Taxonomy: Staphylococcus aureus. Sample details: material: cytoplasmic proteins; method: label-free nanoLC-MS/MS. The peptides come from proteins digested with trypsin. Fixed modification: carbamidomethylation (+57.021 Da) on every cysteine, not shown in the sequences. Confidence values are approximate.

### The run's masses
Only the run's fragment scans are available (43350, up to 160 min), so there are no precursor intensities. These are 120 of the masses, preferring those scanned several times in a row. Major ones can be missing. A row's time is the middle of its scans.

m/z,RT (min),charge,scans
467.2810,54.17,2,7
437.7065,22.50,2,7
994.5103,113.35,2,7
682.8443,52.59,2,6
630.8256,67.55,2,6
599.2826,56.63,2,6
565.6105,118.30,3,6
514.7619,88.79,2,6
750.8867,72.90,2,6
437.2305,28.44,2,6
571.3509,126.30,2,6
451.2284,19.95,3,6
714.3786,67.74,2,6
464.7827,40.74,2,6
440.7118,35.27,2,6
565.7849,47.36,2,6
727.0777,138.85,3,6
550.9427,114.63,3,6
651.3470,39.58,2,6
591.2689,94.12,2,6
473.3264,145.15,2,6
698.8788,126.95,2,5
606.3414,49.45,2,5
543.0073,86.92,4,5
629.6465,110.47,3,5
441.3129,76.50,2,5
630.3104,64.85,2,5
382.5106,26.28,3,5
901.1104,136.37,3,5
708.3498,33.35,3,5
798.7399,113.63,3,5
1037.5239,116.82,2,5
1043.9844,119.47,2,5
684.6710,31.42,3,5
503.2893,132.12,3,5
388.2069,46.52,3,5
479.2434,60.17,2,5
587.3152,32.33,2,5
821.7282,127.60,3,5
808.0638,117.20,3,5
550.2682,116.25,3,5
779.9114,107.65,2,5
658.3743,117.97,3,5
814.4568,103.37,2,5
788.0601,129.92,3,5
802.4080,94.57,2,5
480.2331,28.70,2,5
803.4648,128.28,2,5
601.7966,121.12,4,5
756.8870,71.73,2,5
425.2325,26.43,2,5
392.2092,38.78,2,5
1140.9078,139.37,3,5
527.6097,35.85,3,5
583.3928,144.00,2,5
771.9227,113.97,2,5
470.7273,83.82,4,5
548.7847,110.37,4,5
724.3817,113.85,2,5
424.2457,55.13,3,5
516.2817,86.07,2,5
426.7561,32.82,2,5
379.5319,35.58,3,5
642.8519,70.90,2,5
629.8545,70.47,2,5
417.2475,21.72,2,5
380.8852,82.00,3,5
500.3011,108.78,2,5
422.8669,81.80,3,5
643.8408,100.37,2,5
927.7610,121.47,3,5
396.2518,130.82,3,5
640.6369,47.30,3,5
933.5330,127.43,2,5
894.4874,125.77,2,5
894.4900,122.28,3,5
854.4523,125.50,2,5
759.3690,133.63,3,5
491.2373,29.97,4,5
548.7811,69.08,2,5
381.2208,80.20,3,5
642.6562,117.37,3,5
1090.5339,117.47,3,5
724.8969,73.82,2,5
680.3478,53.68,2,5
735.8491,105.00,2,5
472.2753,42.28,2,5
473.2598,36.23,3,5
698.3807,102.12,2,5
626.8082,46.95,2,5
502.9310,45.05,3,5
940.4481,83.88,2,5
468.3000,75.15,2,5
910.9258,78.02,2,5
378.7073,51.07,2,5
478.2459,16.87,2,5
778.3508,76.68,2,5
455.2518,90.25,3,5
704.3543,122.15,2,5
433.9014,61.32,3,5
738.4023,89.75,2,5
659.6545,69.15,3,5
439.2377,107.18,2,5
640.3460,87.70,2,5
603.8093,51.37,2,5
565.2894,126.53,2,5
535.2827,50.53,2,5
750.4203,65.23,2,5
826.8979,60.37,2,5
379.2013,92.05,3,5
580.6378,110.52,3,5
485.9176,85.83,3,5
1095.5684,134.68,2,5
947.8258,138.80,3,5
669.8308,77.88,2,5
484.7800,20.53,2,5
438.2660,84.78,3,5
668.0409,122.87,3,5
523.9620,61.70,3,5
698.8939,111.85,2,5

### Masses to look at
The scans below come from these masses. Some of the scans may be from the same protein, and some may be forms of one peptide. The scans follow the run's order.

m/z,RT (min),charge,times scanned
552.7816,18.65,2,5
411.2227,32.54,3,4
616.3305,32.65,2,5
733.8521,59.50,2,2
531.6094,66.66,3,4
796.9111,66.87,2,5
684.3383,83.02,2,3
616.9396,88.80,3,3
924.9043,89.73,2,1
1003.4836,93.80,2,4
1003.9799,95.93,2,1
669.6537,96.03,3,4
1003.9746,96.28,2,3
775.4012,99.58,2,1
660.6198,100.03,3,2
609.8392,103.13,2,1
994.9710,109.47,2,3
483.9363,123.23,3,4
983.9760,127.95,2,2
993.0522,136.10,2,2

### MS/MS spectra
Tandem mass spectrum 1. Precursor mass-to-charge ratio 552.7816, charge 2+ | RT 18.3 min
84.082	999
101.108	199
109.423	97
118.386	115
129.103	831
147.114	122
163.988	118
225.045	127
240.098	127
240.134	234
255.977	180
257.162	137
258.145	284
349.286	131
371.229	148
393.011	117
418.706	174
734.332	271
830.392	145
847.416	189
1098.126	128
Sequences that fit:
* KEISEQDQK (0.99)
Marked peaks: 84.082 = immonium K-NH3; 101.108 = a1; 129.103 = y1-H2O; 147.114 = y1; 240.134 = b2-H2O; 257.162 = y2-H2O; 258.145 = b2; 371.229 = b3; 734.332 = y6; 830.392 = b7; 847.416 = y7

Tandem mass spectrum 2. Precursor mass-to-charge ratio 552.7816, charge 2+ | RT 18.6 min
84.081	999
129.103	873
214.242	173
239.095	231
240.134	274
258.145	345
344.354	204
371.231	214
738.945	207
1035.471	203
Sequences that fit:
* KEISEQDQK (0.90)
Marked peaks: 84.081 = immonium K-NH3; 129.103 = y1-H2O; 240.134 = b2-H2O; 258.145 = b2; 371.231 = b3

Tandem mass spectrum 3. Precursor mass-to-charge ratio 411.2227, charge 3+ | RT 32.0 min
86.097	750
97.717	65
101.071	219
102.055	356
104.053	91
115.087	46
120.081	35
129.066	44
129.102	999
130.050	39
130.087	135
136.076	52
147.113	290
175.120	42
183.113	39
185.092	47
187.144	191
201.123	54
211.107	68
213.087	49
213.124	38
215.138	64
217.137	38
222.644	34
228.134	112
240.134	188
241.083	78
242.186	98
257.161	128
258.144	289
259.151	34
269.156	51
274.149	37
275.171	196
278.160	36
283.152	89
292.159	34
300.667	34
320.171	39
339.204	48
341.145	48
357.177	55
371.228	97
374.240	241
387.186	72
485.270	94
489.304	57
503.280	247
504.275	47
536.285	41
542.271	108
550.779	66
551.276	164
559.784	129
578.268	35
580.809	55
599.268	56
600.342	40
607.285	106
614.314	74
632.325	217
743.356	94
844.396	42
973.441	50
Sequences that fit:
* LKETQEEVQK (0.99)
Marked peaks: 86.097 = immonium L/I; 101.071 = immonium Q; 102.055 = immonium E; 129.102 = y1-H2O; 130.087 = y1-NH3; 147.113 = y1; 228.134 = int VQ; 242.186 = b2; 257.161 = y2-H2O; 258.144 = y2-NH3; 275.171 = y2; 292.159 = b5-NH3^2; 300.667 = b5^2; 357.177 = int EVQ; 371.228 = b3; 374.240 = y3; 485.270 = y4-H2O; 503.280 = y4; 550.779 = y9-H2O^2; 551.276 = y9-NH3^2; 559.784 = y9^2; 614.314 = y5-H2O; 632.325 = y5; 743.356 = y6-NH3; 844.396 = y7-NH3; 973.441 = y8-NH3

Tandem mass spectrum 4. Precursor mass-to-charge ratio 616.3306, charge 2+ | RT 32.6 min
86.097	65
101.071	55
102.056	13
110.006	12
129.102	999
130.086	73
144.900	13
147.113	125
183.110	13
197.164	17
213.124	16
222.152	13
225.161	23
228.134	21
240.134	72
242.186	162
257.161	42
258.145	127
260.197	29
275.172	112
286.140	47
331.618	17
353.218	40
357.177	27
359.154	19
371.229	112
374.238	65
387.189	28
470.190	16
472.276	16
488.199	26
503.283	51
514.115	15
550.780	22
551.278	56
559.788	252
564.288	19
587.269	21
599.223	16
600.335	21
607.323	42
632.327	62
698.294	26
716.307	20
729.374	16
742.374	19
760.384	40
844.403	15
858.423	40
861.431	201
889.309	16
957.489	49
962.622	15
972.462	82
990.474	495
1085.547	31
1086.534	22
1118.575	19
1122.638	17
Same neutral mass as scan 3, in a different charge state. Shared peaks include that scan's b2, b3, y1, y2, y3, y4, y5 and y9^2.
Sequences that fit:
* LKETQEEVQK (0.99)
Marked peaks: 86.097 = immonium L/I; 101.071 = immonium Q; 102.056 = immonium E; 129.102 = y1-H2O; 130.086 = y1-NH3; 147.113 = y1; 225.161 = b2-NH3; 228.134 = int VQ; 242.186 = b2; 257.161 = y2-H2O; 258.145 = y2-NH3; 275.172 = y2; 353.218 = b3-H2O; 357.177 = int EVQ; 359.154 = int ETQ; 371.229 = b3; 374.238 = y3; 472.276 = b4; 488.199 = int ETQE; 503.283 = y4; 550.780 = y9-H2O^2; 551.278 = y9-NH3^2; 559.788 = y9^2; 600.335 = b5; 607.323 = precursor-H2O^2; 632.327 = y5; 729.374 = b6; 742.374 = y6-H2O; 760.384 = y6; 844.403 = y7-NH3; 858.423 = b7; 861.431 = y7; 957.489 = b8; 972.462 = y8-H2O; 990.474 = y8; 1085.547 = b9; 1118.575 = y9

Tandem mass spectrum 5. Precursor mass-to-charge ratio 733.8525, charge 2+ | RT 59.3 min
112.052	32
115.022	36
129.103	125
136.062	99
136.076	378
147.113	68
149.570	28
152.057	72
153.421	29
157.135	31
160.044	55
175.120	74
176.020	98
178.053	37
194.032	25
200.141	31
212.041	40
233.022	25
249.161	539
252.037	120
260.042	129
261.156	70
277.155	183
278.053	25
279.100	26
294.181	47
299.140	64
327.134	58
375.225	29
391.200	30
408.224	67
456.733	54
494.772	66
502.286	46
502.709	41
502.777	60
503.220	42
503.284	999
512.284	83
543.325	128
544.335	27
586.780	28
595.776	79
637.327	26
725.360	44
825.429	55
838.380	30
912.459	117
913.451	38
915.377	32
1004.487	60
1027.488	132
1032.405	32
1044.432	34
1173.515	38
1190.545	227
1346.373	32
Sequences that fit:
* YIYDSGQQHVEK (0.99)
Marked peaks: 129.103 = y1-H2O; 136.076 = immonium Y; 147.113 = y1; 249.161 = a2; 277.155 = b2; 375.225 = y3; 456.733 = y8^2; 512.284 = y4; 595.776 = y10^2; 825.429 = y7; 912.459 = y8; 1027.488 = y9; 1190.545 = y10

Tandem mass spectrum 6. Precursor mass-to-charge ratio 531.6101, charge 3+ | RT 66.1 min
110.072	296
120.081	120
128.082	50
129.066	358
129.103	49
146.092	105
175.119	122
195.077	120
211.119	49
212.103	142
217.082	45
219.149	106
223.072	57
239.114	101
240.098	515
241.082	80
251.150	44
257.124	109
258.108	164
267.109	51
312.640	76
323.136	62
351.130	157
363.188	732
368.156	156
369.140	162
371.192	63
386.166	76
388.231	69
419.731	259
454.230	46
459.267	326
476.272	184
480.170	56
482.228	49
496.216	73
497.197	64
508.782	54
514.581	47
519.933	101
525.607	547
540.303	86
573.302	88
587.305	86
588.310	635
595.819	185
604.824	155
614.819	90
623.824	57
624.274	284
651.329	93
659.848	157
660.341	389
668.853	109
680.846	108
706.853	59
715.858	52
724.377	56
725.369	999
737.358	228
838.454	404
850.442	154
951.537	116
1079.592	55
Sequences that fit:
* QQQEQIIHEANVR (0.99)
Marked peaks: 110.072 = immonium H; 175.119 = y1; 239.114 = b2-H2O; 240.098 = b2-NH3; 251.150 = int IH; 257.124 = b2; 258.108 = int QE; 267.109 = int HE; 363.188 = y6^2; 368.156 = b3-NH3; 371.192 = int EQI; 386.166 = int QQE; 388.231 = y3; 419.731 = y7^2; 459.267 = y4; 476.272 = y8^2; 496.216 = b4-H2O; 497.197 = b4-NH3; 525.607 = precursor-H2O^3; 540.303 = y9^2; 588.310 = y5; 595.819 = y10-H2O^2; 604.824 = y10^2; 624.274 = b5-H2O; 659.848 = y11-H2O^2; 660.341 = y11-NH3^2; 668.853 = y11^2; 725.369 = y6; 737.358 = b6-H2O; 838.454 = y7; 850.442 = b7-H2O; 951.537 = y8; 1079.592 = y9

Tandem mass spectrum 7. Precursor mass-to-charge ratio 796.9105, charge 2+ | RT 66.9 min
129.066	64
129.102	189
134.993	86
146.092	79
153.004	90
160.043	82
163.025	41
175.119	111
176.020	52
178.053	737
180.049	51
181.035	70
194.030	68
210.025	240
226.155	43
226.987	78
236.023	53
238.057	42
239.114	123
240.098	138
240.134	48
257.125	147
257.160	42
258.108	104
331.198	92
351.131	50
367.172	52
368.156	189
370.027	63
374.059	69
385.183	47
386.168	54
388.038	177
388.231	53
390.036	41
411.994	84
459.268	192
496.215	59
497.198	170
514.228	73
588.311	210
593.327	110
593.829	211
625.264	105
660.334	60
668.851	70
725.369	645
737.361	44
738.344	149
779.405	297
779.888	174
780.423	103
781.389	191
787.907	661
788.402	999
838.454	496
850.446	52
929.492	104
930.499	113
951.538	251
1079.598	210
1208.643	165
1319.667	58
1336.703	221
The same neutral mass as scan 6, in a different charge state. The peaks in common include that scan's y3, y4, y5, y6, y7, y8, y9 and y11^2.
Sequences that fit:
* QQQEQIIHEANVR (0.99)
Marked peaks: 175.119 = y1; 239.114 = b2-H2O; 240.098 = b2-NH3; 257.125 = b2; 257.160 = y2-NH3; 258.108 = int QE; 367.172 = b3-H2O; 368.156 = b3-NH3; 385.183 = b3; 386.168 = int QQE; 388.231 = y3; 459.268 = y4; 496.215 = b4-H2O; 497.198 = b4-NH3; 514.228 = b4; 588.311 = y5; 625.264 = b5-NH3; 668.851 = y11^2; 725.369 = y6; 737.361 = b6-H2O; 738.344 = b6-NH3; 787.907 = precursor-H2O^2; 788.402 = precursor-NH3^2; 838.454 = y7; 850.446 = b7-H2O; 951.538 = y8; 1079.598 = y9; 1208.643 = y10; 1319.667 = y11-NH3; 1336.703 = y11

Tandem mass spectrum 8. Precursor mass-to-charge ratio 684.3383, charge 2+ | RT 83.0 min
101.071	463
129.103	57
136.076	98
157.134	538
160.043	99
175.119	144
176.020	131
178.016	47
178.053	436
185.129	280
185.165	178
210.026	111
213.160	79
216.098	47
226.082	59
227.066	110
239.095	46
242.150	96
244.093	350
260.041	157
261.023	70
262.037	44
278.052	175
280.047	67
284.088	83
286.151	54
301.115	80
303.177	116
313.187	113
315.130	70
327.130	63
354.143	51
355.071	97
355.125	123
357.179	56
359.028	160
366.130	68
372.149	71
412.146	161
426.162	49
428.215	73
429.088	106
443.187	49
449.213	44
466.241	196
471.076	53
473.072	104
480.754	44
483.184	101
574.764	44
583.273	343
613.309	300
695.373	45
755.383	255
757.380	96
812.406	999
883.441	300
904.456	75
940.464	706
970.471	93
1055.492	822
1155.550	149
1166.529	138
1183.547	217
Sequences that fit:
* ALQDGAGAAFYQR (0.99)
Marked peaks: 101.071 = immonium Q; 136.076 = immonium Y; 157.134 = a2; 175.119 = y1; 185.129 = b2; 216.098 = int QD-CO; 242.150 = int LQ; 244.093 = int QD; 286.151 = y2-NH3; 301.115 = int QDG; 303.177 = y2; 313.187 = b3; 357.179 = int LQD; 372.149 = int QDGA; 428.215 = b4; 449.213 = y3-NH3; 466.241 = y3; 583.273 = y11-H2O^2; 613.309 = y4; 812.406 = y7; 883.441 = y8; 940.464 = y9; 1055.492 = y10; 1166.529 = y11-NH3; 1183.547 = y11

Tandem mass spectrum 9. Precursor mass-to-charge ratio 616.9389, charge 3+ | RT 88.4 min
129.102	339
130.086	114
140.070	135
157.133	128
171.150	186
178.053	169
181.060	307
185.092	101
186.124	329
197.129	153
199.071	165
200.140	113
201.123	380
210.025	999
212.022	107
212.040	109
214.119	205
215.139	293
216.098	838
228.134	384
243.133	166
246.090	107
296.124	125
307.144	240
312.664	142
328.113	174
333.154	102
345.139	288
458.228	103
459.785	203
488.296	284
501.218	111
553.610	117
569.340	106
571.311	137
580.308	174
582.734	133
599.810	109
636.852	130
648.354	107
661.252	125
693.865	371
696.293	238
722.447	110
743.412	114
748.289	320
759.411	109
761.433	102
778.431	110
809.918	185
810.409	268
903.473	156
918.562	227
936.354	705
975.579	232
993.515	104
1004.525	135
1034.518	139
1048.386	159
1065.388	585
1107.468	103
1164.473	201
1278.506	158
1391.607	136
Sequences that fit:
* SQEILNVEGMSCGHCK (0.99)
Marked peaks: 129.102 = y1-H2O; 130.086 = y1-NH3; 199.071 = b2-NH3; 216.098 = b2; 307.144 = y2; 328.113 = b3-NH3; 345.139 = b3; 458.228 = b4; 501.218 = y4; 571.311 = b5; 582.734 = y10^2; 661.252 = y5; 696.293 = y12^2; 748.289 = y6; 936.354 = y8; 1065.388 = y9; 1164.473 = y10; 1278.506 = y11; 1391.607 = y12

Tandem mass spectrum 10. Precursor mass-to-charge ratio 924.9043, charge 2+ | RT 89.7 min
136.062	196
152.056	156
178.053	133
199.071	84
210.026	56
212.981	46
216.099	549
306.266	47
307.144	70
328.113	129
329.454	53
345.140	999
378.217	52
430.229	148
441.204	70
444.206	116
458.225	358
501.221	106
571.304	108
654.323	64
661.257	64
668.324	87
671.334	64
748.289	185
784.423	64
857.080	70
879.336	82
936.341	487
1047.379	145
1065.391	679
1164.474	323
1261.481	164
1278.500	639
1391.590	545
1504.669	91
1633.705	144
Same neutral mass as scan 9, at another charge. Recurring here: scan 9's y4, y5, y6, y8, y9, y10, y11 and y12.
Sequences that fit:
* SQEILNVEGMSCGHCK (0.99)
Marked peaks: 199.071 = b2-NH3; 216.099 = b2; 307.144 = y2; 328.113 = b3-NH3; 345.140 = b3; 430.229 = a4; 441.204 = b4-NH3; 444.206 = y3; 458.225 = b4; 501.221 = y4; 571.304 = b5; 661.257 = y5; 668.324 = b6-NH3; 748.289 = y6; 784.423 = b7; 879.336 = y7; 936.341 = y8; 1047.379 = y9-H2O; 1065.391 = y9; 1164.474 = y10; 1261.481 = y11-NH3; 1278.500 = y11; 1391.590 = y12; 1504.669 = y13; 1633.705 = y14

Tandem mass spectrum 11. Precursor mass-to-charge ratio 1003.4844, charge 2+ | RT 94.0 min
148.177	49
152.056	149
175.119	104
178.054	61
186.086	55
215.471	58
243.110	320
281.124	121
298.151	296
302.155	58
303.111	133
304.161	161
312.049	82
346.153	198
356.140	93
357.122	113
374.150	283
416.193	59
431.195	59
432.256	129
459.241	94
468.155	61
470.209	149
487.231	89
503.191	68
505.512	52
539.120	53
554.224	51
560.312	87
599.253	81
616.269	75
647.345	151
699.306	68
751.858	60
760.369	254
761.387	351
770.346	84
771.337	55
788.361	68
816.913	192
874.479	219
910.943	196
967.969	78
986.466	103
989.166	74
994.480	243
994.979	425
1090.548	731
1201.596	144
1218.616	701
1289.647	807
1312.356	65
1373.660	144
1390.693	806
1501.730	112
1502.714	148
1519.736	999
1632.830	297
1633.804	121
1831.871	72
Sequences that fit:
* ANGMIETAQSEINSQKER (0.99)
Marked peaks: 175.119 = y1; 186.086 = b2; 243.110 = b3; 302.155 = int GMI; 303.111 = int NGM; 304.161 = y2; 346.153 = a4; 356.140 = b4-H2O; 357.122 = b4-NH3; 374.150 = b4; 416.193 = int NGMI; 431.195 = int GMIE; 432.256 = y3; 459.241 = a5; 470.209 = b5-NH3; 487.231 = b5; 560.312 = y4; 599.253 = b6-NH3; 616.269 = b6; 647.345 = y5; 699.306 = b7-H2O; 751.858 = y13-NH3^2; 760.369 = y13^2; 761.387 = y6; 770.346 = b8-H2O; 771.337 = b8-NH3; 788.361 = b8; 816.913 = y14^2; 874.479 = y7; 910.943 = y16^2; 967.969 = y17^2; 994.480 = precursor-H2O^2; 994.979 = precursor-NH3^2; 1090.548 = y9; 1201.596 = y10-NH3; 1218.616 = y10; 1289.647 = y11; 1373.660 = y12-NH3; 1390.693 = y12; 1501.730 = y13-H2O; 1502.714 = y13-NH3; 1519.736 = y13; 1632.830 = y14; 1831.871 = b17

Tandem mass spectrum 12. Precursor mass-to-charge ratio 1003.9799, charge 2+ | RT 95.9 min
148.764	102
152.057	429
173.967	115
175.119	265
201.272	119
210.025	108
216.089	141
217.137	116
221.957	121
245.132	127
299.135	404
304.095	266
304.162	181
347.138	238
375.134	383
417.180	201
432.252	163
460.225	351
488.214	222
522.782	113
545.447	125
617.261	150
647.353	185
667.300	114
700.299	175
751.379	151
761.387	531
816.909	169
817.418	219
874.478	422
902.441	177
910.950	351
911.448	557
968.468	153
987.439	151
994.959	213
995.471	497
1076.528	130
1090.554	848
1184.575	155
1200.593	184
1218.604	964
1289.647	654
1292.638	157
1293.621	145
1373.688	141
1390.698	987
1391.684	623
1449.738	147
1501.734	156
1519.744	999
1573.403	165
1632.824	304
Relative to scan 11, the neutral mass is about 0.99 Da heavier. The peaks in common include that scan's y9, y10, y11, y12, y13, y14, y14^2 and y16^2. Shifted by that mass, divided by the ion's charge: scan 11's b4 to 375.134, b5 to 488.214, b6 to 617.261, y17^2 to 968.468.
Sequences that fit:
* AN[+0.9840]GMIETAQSEINSQKER (0.98)
Marked peaks: 175.119 = y1; 217.137 = int MI-CO; 245.132 = int MI; 304.095 = int N[+0.9840]GM; 304.162 = y2; 347.138 = a4; 375.134 = b4; 417.180 = int N[+0.9840]GMI; 432.252 = y3; 460.225 = a5; 488.214 = b5; 617.261 = b6; 647.353 = y5; 700.299 = b7-H2O; 751.379 = y13-H2O^2; 761.387 = y6; 816.909 = y14^2; 817.418 = y14^2 M+1; 874.478 = y7; 902.441 = y16-NH3^2; 910.950 = y16^2; 911.448 = y16^2 M+1; 968.468 = y17^2; 994.959 = precursor-H2O^2; 995.471 = precursor-NH3^2; 1090.554 = y9; 1200.593 = y10-H2O; 1218.604 = y10; 1289.647 = y11; 1373.688 = y12-NH3; 1390.698 = y12; 1501.734 = y13-H2O; 1519.744 = y13; 1632.824 = y14

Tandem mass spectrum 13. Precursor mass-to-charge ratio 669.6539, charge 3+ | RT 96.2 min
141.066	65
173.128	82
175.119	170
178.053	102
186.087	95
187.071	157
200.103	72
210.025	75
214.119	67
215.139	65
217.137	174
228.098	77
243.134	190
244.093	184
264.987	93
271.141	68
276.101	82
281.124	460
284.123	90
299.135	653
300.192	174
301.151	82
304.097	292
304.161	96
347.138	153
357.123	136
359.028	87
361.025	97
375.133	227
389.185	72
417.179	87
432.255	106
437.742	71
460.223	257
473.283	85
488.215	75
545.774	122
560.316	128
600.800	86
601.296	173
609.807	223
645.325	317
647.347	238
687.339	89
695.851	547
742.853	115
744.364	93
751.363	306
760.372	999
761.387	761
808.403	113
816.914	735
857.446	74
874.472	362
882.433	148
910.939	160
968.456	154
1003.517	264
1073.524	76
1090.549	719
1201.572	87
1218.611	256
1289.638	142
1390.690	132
Same neutral mass as scan 12, at another charge and at about the same time. Recurring here: that scan's y7, y9, y10, y11, y12, y14^2, y16^2 and y17^2.
Sequences that fit:
* AN[+0.9840]GMIETAQSEINSQKER (0.99)
Marked peaks: 175.119 = y1; 187.071 = b2; 200.103 = int AQ; 215.139 = int IE-CO; 243.134 = int IE; 244.093 = b3; 301.151 = int TAQ; 304.097 = int N[+0.9840]GM; 304.161 = y2; 347.138 = a4; 357.123 = b4-H2O; 375.133 = b4; 417.179 = int N[+0.9840]GMI; 432.255 = y3; 437.742 = y7^2; 460.223 = a5; 488.215 = b5; 545.774 = y9^2; 560.316 = y4; 600.800 = y10-H2O^2; 601.296 = y10-NH3^2; 609.807 = y10^2; 645.325 = y11^2; 647.347 = y5; 687.339 = y12-NH3^2; 695.851 = y12^2; 744.364 = y6-NH3; 751.363 = y13-H2O^2; 760.372 = y13^2; 761.387 = y6; 808.403 = y14-NH3^2; 816.914 = y14^2; 857.446 = y7-NH3; 874.472 = y7; 882.433 = y15^2; 910.939 = y16^2; 968.456 = y17^2; 1003.517 = y8; 1073.524 = y9-NH3; 1090.549 = y9; 1201.572 = y10-NH3; 1218.611 = y10; 1289.638 = y11; 1390.690 = y12

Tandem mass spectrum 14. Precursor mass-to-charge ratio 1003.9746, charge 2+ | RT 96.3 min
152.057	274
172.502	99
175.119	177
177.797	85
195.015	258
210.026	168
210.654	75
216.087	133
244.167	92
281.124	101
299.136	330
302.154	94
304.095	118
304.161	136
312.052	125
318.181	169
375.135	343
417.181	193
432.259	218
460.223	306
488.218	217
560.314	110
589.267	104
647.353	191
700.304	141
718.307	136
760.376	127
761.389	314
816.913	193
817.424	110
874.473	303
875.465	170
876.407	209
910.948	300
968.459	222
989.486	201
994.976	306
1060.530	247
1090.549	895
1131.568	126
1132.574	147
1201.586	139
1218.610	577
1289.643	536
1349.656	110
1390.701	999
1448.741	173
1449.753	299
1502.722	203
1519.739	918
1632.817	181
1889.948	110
The same neutral mass as scan 13, in a different charge state and at about the same time. Shared peaks include scan 13's y9, y10, y11, y12, y13^2, y14^2, y16^2 and y17^2.
Sequences that fit:
* AN[+0.9840]GMIETAQSEINSQKER (0.99)
Marked peaks: 175.119 = y1; 302.154 = int GMI; 304.095 = int N[+0.9840]GM; 304.161 = y2; 375.135 = b4; 417.181 = int N[+0.9840]GMI; 432.259 = y3; 460.223 = a5; 488.218 = b5; 560.314 = y4; 647.353 = y5; 700.304 = b7-H2O; 718.307 = b7; 760.376 = y13^2; 761.389 = y6; 816.913 = y14^2; 874.473 = y7; 910.948 = y16^2; 968.459 = y17^2; 994.976 = precursor-H2O^2; 1090.549 = y9; 1201.586 = y10-NH3; 1218.610 = y10; 1289.643 = y11; 1390.701 = y12; 1502.722 = y13-NH3; 1519.739 = y13; 1632.817 = y14

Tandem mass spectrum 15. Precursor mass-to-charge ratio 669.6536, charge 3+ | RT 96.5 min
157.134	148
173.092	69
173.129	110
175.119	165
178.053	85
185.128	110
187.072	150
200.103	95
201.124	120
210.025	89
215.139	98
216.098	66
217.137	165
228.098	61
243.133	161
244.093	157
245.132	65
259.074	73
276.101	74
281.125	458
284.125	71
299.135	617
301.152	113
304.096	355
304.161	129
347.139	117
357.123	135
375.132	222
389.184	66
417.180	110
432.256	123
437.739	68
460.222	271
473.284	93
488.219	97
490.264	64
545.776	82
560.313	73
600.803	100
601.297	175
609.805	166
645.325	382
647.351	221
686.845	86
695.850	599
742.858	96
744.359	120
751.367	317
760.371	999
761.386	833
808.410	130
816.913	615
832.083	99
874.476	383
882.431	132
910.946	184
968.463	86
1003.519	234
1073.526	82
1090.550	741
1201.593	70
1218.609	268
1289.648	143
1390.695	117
The same precursor as scan 13 and at about the same time. Shared peaks include scan 13's y11^2, y12, y12^2, y13^2, y14^2, y15^2, y16^2 and y17^2.
Sequences that fit:
* AN[+0.9840]GMIETAQSEINSQKER (0.98)
Marked peaks: 173.092 = int TA; 175.119 = y1; 187.072 = b2; 200.103 = int AQ; 215.139 = int IE-CO; 216.098 = a3; 217.137 = int MI-CO; 243.133 = int IE; 244.093 = b3; 245.132 = int MI; 301.152 = int TAQ; 304.096 = int N[+0.9840]GM; 304.161 = y2; 347.139 = a4; 357.123 = b4-H2O; 375.132 = b4; 417.180 = int N[+0.9840]GMI; 432.256 = y3; 437.739 = y7^2; 460.222 = a5; 488.219 = b5; 545.776 = y9^2; 560.313 = y4; 600.803 = y10-H2O^2; 601.297 = y10-NH3^2; 609.805 = y10^2; 645.325 = y11^2; 647.351 = y5; 686.845 = y12-H2O^2; 695.850 = y12^2; 744.359 = y6-NH3; 751.367 = y13-H2O^2; 760.371 = y13^2; 761.386 = y6; 808.410 = y14-NH3^2; 816.913 = y14^2; 874.476 = y7; 882.431 = y15^2; 910.946 = y16^2; 968.463 = y17^2; 1003.519 = y8; 1073.526 = y9-NH3; 1090.550 = y9; 1201.593 = y10-NH3; 1218.609 = y10; 1289.648 = y11; 1390.695 = y12

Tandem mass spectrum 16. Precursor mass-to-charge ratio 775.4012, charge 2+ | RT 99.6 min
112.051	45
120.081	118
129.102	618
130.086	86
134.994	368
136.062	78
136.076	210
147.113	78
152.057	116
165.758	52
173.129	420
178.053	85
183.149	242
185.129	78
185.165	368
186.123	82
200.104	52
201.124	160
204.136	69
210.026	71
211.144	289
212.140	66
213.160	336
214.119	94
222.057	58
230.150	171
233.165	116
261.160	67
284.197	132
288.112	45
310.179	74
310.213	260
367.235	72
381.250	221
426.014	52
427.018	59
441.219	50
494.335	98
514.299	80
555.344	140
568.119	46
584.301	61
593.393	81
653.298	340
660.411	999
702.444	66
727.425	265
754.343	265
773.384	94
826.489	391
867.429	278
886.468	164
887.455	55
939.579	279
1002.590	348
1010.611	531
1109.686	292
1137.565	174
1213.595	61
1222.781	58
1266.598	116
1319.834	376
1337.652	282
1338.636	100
Sequences that fit:
* VIAEGNVITPDMYK (0.99)
Marked peaks: 129.102 = y1-H2O; 130.086 = y1-NH3; 136.076 = immonium Y; 147.113 = y1; 185.165 = a2; 213.160 = b2; 284.197 = b3; 310.179 = y2; 441.219 = y3; 584.301 = b6; 653.298 = y5; 754.343 = y6; 867.429 = y7; 1137.565 = y10; 1266.598 = y11; 1337.652 = y12
Probable second peptide in the scan: TKPIVAIVGRPNVGK (2+, m/z 774.98): 204.136 = y2; 230.150 = b2; 514.299 = y5; 727.425 = y7; 826.489 = y8; 939.579 = y9; 1010.611 = y10; 1109.686 = y11

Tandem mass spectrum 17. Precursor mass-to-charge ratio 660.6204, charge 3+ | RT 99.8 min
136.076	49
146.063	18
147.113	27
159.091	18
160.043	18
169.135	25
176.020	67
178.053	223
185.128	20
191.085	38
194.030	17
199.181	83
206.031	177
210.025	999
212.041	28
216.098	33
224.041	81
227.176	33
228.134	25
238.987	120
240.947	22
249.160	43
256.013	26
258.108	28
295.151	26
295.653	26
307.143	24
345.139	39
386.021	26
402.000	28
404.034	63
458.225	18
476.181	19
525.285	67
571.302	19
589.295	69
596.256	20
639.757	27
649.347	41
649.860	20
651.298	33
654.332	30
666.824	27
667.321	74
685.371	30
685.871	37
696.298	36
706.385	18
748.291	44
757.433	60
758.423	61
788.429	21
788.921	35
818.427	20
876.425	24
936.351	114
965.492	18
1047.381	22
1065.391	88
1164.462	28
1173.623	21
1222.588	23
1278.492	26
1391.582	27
Relative to scan 9, the neutral mass is about 131.04 Da heavier. Shared peaks include scan 9's y2, y6, y8, y9, y10, y11, y12 and y12^2. Moved by the same mass: scan 9's b3 to 476.181 (b4 here).
Sequences that fit:
* MSQEILNVEGMSCGHCK (0.90)
Marked peaks: 147.113 = y1; 191.085 = a2; 307.143 = y2; 476.181 = b4; 639.757 = y11^2; 696.298 = y12^2; 748.291 = y6; 936.351 = y8; 1047.381 = y9-H2O; 1065.391 = y9; 1164.462 = y10; 1278.492 = y11; 1391.582 = y12

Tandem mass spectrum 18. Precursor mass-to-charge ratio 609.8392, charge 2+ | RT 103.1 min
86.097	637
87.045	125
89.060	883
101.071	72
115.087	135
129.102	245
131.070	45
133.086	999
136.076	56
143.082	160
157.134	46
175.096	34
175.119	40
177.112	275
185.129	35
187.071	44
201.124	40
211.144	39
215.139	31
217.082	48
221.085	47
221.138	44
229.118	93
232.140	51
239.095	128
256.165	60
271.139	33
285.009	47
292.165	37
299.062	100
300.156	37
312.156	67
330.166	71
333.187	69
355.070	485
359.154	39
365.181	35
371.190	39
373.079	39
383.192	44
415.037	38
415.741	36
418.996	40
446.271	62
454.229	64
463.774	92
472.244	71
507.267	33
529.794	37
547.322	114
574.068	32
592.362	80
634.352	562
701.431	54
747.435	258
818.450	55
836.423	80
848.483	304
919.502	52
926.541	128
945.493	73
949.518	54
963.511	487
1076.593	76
Sequences that fit:
* AAIDTLSTLTGR (0.99)
Marked peaks: 86.097 = immonium L/I; 115.087 = a2; 143.082 = b2; 175.119 = y1; 232.140 = y2; 256.165 = b3; 300.156 = int AID; 312.156 = int IDT-H2O; 330.166 = int IDT; 333.187 = y3; 371.190 = b4; 415.741 = y8-H2O^2; 446.271 = y4; 454.229 = b5-H2O; 472.244 = b5; 529.794 = y10-H2O^2; 547.322 = y5; 634.352 = y6; 747.435 = y7; 848.483 = y8; 945.493 = y9-H2O; 963.511 = y9; 1076.593 = y10

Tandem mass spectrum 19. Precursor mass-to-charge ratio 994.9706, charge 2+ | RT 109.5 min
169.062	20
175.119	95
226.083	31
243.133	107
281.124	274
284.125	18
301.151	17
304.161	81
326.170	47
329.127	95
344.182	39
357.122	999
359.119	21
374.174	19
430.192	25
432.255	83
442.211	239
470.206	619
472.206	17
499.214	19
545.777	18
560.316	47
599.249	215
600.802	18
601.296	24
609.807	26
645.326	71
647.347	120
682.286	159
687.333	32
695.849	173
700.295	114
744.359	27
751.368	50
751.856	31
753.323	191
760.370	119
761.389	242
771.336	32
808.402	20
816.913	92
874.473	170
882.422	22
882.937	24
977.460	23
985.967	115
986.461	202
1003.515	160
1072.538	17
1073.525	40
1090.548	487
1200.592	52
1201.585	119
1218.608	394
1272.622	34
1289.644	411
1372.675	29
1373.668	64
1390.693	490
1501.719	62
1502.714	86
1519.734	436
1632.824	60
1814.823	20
Relative to scan 11, the neutral mass is about 17.03 Da lighter. Shared peaks include that scan's y9, y10, y11, y12, y13, y13^2, y14 and y14^2. Shifted by that mass: that scan's b2 to 169.062, b3 to 226.083, b4 to 357.122, b5 to 470.206, b6 to 599.249.
Sequences that fit:
* AN[-17.0265]GMIETAQSEINSQKER (0.70)
Marked peaks: 169.062 = b2; 175.119 = y1; 226.083 = b3; 243.133 = int IE; 301.151 = int TAQ; 304.161 = y2; 326.170 = int IET-H2O; 329.127 = a4; 344.182 = int IET; 357.122 = b4; 374.174 = int MIE; 430.192 = int ETAQ; 432.255 = y3; 442.211 = a5; 470.206 = b5; 545.777 = y9^2; 560.316 = y4; 599.249 = b6; 600.802 = y10-H2O^2; 601.296 = y10-NH3^2; 609.807 = y10^2; 645.326 = y11^2; 647.347 = y5; 682.286 = b7-H2O; 687.333 = y12-NH3^2; 695.849 = y12^2; 700.295 = b7; 744.359 = y6-NH3; 751.368 = y13-H2O^2; 751.856 = y13-NH3^2; 753.323 = b8-H2O; 760.370 = y13^2; 761.389 = y6; 771.336 = b8; 808.402 = y14-NH3^2; 816.913 = y14^2; 874.473 = y7; 985.967 = precursor-H2O^2; 986.461 = precursor-NH3^2; 1003.515 = y8; 1072.538 = y9-H2O; 1073.525 = y9-NH3; 1090.548 = y9; 1200.592 = y10-H2O; 1201.585 = y10-NH3; 1218.608 = y10; 1272.622 = y11-NH3; 1289.644 = y11; 1372.675 = y12-H2O; 1373.668 = y12-NH3; 1390.693 = y12; 1501.719 = y13-H2O; 1502.714 = y13-NH3; 1519.734 = y13; 1632.824 = y14; 1814.823 = b17

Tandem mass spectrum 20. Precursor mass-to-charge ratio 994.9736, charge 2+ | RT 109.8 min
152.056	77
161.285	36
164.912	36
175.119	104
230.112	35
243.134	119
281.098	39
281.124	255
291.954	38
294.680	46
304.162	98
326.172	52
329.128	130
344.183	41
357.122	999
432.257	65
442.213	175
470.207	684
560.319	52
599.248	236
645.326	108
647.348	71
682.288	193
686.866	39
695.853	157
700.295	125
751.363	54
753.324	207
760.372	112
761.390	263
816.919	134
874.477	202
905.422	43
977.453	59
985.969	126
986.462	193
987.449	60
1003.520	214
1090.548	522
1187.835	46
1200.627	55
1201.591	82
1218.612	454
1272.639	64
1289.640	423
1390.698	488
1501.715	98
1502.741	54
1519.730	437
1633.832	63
Against scan 11, this peptide measures about 17.02 Da lighter. Shared peaks include that scan's y7, y9, y10, y11, y12, y13, y13^2 and y14^2. Moved by the same mass: that scan's b4 to 357.122, b5 to 470.207, b6 to 599.248.
Sequences that fit:
* AN[-17.0265]GMIETAQSEINSQKER (0.70)
Marked peaks: 175.119 = y1; 243.134 = int IE; 304.162 = y2; 326.172 = int IET-H2O; 329.128 = a4; 344.183 = int IET; 357.122 = b4; 432.257 = y3; 442.213 = a5; 470.207 = b5; 560.319 = y4; 599.248 = b6; 645.326 = y11^2; 647.348 = y5; 682.288 = b7-H2O; 695.853 = y12^2; 700.295 = b7; 751.363 = y13-H2O^2; 753.324 = b8-H2O; 760.372 = y13^2; 761.390 = y6; 816.919 = y14^2; 874.477 = y7; 985.969 = precursor-H2O^2; 986.462 = precursor-NH3^2; 1003.520 = y8; 1090.548 = y9; 1201.591 = y10-NH3; 1218.612 = y10; 1289.640 = y11; 1390.698 = y12; 1501.715 = y13-H2O; 1519.730 = y13

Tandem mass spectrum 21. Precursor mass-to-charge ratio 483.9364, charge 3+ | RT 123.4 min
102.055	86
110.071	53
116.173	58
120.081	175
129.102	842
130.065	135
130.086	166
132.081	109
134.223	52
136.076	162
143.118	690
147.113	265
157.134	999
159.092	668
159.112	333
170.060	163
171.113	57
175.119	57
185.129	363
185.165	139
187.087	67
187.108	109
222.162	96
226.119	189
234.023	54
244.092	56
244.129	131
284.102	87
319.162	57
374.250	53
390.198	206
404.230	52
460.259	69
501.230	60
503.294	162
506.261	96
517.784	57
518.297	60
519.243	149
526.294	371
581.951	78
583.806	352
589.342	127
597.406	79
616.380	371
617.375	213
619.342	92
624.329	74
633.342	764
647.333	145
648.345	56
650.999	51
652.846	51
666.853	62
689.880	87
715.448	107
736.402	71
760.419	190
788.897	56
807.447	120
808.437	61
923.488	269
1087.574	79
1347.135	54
Sequences that fit:
* ALVDKYLKEAGDK (0.99)
Marked peaks: 102.055 = immonium E; 129.102 = y1-H2O; 130.086 = y1-NH3; 136.076 = immonium Y; 147.113 = y1; 157.134 = a2; 185.129 = b2; 187.087 = y4-NH3^2; 244.092 = int AGD; 244.129 = y2-H2O; 319.162 = y3; 390.198 = y4; 460.259 = y12^3; 501.230 = y5-H2O; 506.261 = int VDKY; 517.784 = y9-NH3^2; 519.243 = y5; 526.294 = y9^2; 583.806 = y10^2; 624.329 = y11-H2O^2; 633.342 = y11^2; 647.333 = y6; 689.880 = y12^2; 760.419 = y7; 923.488 = y8
Probable second peptide in the scan: GLWNEDKENEVIERAK (4+, m/z 483.25): 171.113 = b2; 374.250 = y3; 503.294 = y4; 616.380 = y5; 715.448 = y6; 1087.574 = y9

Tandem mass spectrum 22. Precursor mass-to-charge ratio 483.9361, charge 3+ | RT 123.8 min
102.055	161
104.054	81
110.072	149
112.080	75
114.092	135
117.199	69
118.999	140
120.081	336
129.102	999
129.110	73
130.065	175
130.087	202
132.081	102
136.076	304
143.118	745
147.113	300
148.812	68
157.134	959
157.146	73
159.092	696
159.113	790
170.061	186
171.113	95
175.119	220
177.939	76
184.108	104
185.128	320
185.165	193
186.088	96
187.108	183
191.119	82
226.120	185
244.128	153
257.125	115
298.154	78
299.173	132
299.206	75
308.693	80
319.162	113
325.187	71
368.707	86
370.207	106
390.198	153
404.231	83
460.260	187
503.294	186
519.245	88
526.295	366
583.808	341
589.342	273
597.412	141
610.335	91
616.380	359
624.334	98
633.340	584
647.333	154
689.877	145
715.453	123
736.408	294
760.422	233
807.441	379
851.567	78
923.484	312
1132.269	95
The same precursor as scan 21 and at about the same time. Shared peaks include scan 21's y6, y7, y8, y9^2, y10^2, y11^2, y12^2 and y12^3.
Sequences that fit:
* ALVDKYLKEAGDK (0.99)
Marked peaks: 102.055 = immonium E; 129.102 = y1-H2O; 130.087 = y1-NH3; 136.076 = immonium Y; 147.113 = y1; 157.134 = a2; 185.128 = b2; 244.128 = y2-H2O; 319.162 = y3; 390.198 = y4; 460.260 = y12^3; 519.245 = y5; 526.295 = y9^2; 583.808 = y10^2; 624.334 = y11-H2O^2; 633.340 = y11^2; 647.333 = y6; 689.877 = y12^2; 760.422 = y7; 923.484 = y8

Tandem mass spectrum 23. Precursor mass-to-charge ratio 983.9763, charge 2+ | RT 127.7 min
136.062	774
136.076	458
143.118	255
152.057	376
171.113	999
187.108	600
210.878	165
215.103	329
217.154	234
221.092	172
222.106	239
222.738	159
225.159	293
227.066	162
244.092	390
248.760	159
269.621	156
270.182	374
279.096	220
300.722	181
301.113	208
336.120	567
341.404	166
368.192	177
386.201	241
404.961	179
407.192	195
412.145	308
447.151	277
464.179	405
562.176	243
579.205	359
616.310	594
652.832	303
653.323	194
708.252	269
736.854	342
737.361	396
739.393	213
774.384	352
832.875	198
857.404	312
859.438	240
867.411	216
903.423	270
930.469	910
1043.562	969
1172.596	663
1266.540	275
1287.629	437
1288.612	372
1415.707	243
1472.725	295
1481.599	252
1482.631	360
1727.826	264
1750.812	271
Sequences that fit:
* VAVSQMKDAIEDQGYDVV (0.99)
Marked peaks: 136.076 = immonium Y; 143.118 = a2; 171.113 = b2; 217.154 = y2; 270.182 = b3; 301.113 = int DQG; 336.120 = int GYD; 386.201 = int AVSQ; 464.179 = int DQGY; 616.310 = b6; 736.854 = b14^2; 737.361 = b14^2 M+1; 859.438 = b8; 930.469 = b9; 1043.562 = b10; 1172.596 = b11; 1287.629 = b12; 1415.707 = b13; 1472.725 = b14; 1750.812 = b16

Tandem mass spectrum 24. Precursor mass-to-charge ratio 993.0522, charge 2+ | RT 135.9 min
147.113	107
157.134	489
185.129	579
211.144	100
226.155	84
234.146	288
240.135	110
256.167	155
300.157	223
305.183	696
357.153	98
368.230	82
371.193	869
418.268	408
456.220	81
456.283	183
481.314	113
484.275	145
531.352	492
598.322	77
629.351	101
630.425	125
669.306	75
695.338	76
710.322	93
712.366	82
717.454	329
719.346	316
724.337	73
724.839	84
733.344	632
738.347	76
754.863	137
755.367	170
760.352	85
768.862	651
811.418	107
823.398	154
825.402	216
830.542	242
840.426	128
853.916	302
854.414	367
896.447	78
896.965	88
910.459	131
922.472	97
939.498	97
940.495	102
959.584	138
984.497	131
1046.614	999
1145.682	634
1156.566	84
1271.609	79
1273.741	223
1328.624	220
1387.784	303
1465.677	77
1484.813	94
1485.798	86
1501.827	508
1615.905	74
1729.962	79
Sequences that fit:
* AIADINNQVSELSVLIASK (0.99)
Marked peaks: 147.113 = y1; 157.134 = a2; 185.129 = b2; 234.146 = y2; 256.167 = b3; 300.157 = int IAD; 305.183 = y3; 357.153 = int NNQ; 371.193 = b4; 418.268 = y4; 456.220 = int NNQV; 456.283 = a5; 484.275 = b5; 531.352 = y5; 598.322 = b6; 630.425 = y6; 695.338 = b7-NH3; 712.366 = b7; 717.454 = y7; 823.398 = b8-NH3; 830.542 = y8; 840.426 = b8; 922.472 = b9-NH3; 939.498 = b9; 959.584 = y9; 1046.614 = y10; 1145.682 = y11; 1273.741 = y12; 1387.784 = y13; 1484.813 = y14-NH3; 1501.827 = y14
Probable second peptide in the scan: KPAALNMDVTDDGHAIGLF (2+, m/z 993.00): 226.155 = b2; 368.230 = b4; 481.314 = b5; 940.495 = b9; 1156.566 = b11; 1328.624 = b13; 1465.677 = b14

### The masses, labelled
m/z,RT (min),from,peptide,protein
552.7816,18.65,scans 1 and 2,KEISEQDQK,atpF
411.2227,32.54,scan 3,LKETQEEVQK,atpF
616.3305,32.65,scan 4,LKETQEEVQK,atpF
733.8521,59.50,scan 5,YIYDSGQQHVEK,murF
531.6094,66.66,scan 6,QQQEQIIHEANVR,atpF
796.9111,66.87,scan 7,QQQEQIIHEANVR,atpF
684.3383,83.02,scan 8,ALQDGAGAAFYQR,murF
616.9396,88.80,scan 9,SQEILNVEGMSCGHCK,copZ
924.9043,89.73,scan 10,SQEILNVEGMSCGHCK,copZ
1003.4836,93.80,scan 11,ANGMIETAQSEINSQKER,atpF
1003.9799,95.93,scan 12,AN[+0.9840]GMIETAQSEINSQKER,atpF
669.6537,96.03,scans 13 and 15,AN[+0.9840]GMIETAQSEINSQKER,atpF
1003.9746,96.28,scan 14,AN[+0.9840]GMIETAQSEINSQKER,atpF
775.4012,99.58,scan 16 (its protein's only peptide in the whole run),VIAEGNVITPDMYK,nanE (rests on one peptide)
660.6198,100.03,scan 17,MSQEILNVEGMSCGHCK,copZ
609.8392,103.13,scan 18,AAIDTLSTLTGR,murF
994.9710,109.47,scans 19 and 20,AN[-17.0265]GMIETAQSEINSQKER (uncertain),"atpF, if the peptide is right"
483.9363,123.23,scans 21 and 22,ALVDKYLKEAGDK,atpF
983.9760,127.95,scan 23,VAVSQMKDAIEDQGYDVV,copZ
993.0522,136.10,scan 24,AIADINNQVSELSVLIASK,atpF

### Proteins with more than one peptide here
- Scans 1, 2, 3, 4, 6, 7, 11, 12, 13, 14, 15, 21, 22 and 24: 6 peptides of ATP synthase subunit b (atpF, Q99SF1). These scans cover residues 79-88, 99-148 and 152-173 of its 173 residues. Scans 19 and 20 may belong here too.
- Scans 5, 8 and 18: 3 peptides of UDP-N-acetylmuramoyl-tripeptide--D-alanyl-D-alanine ligase (murF, A0A641A6L2). These scans cover residues 59-71, 344-355 and 398-409 of its 452 residues.
- Scans 9, 10, 17 and 23: 3 peptides of Copper chaperone CopZ (copZ, Q99R79). These scans cover residues 1-17 and 51-68 of its 68 residues.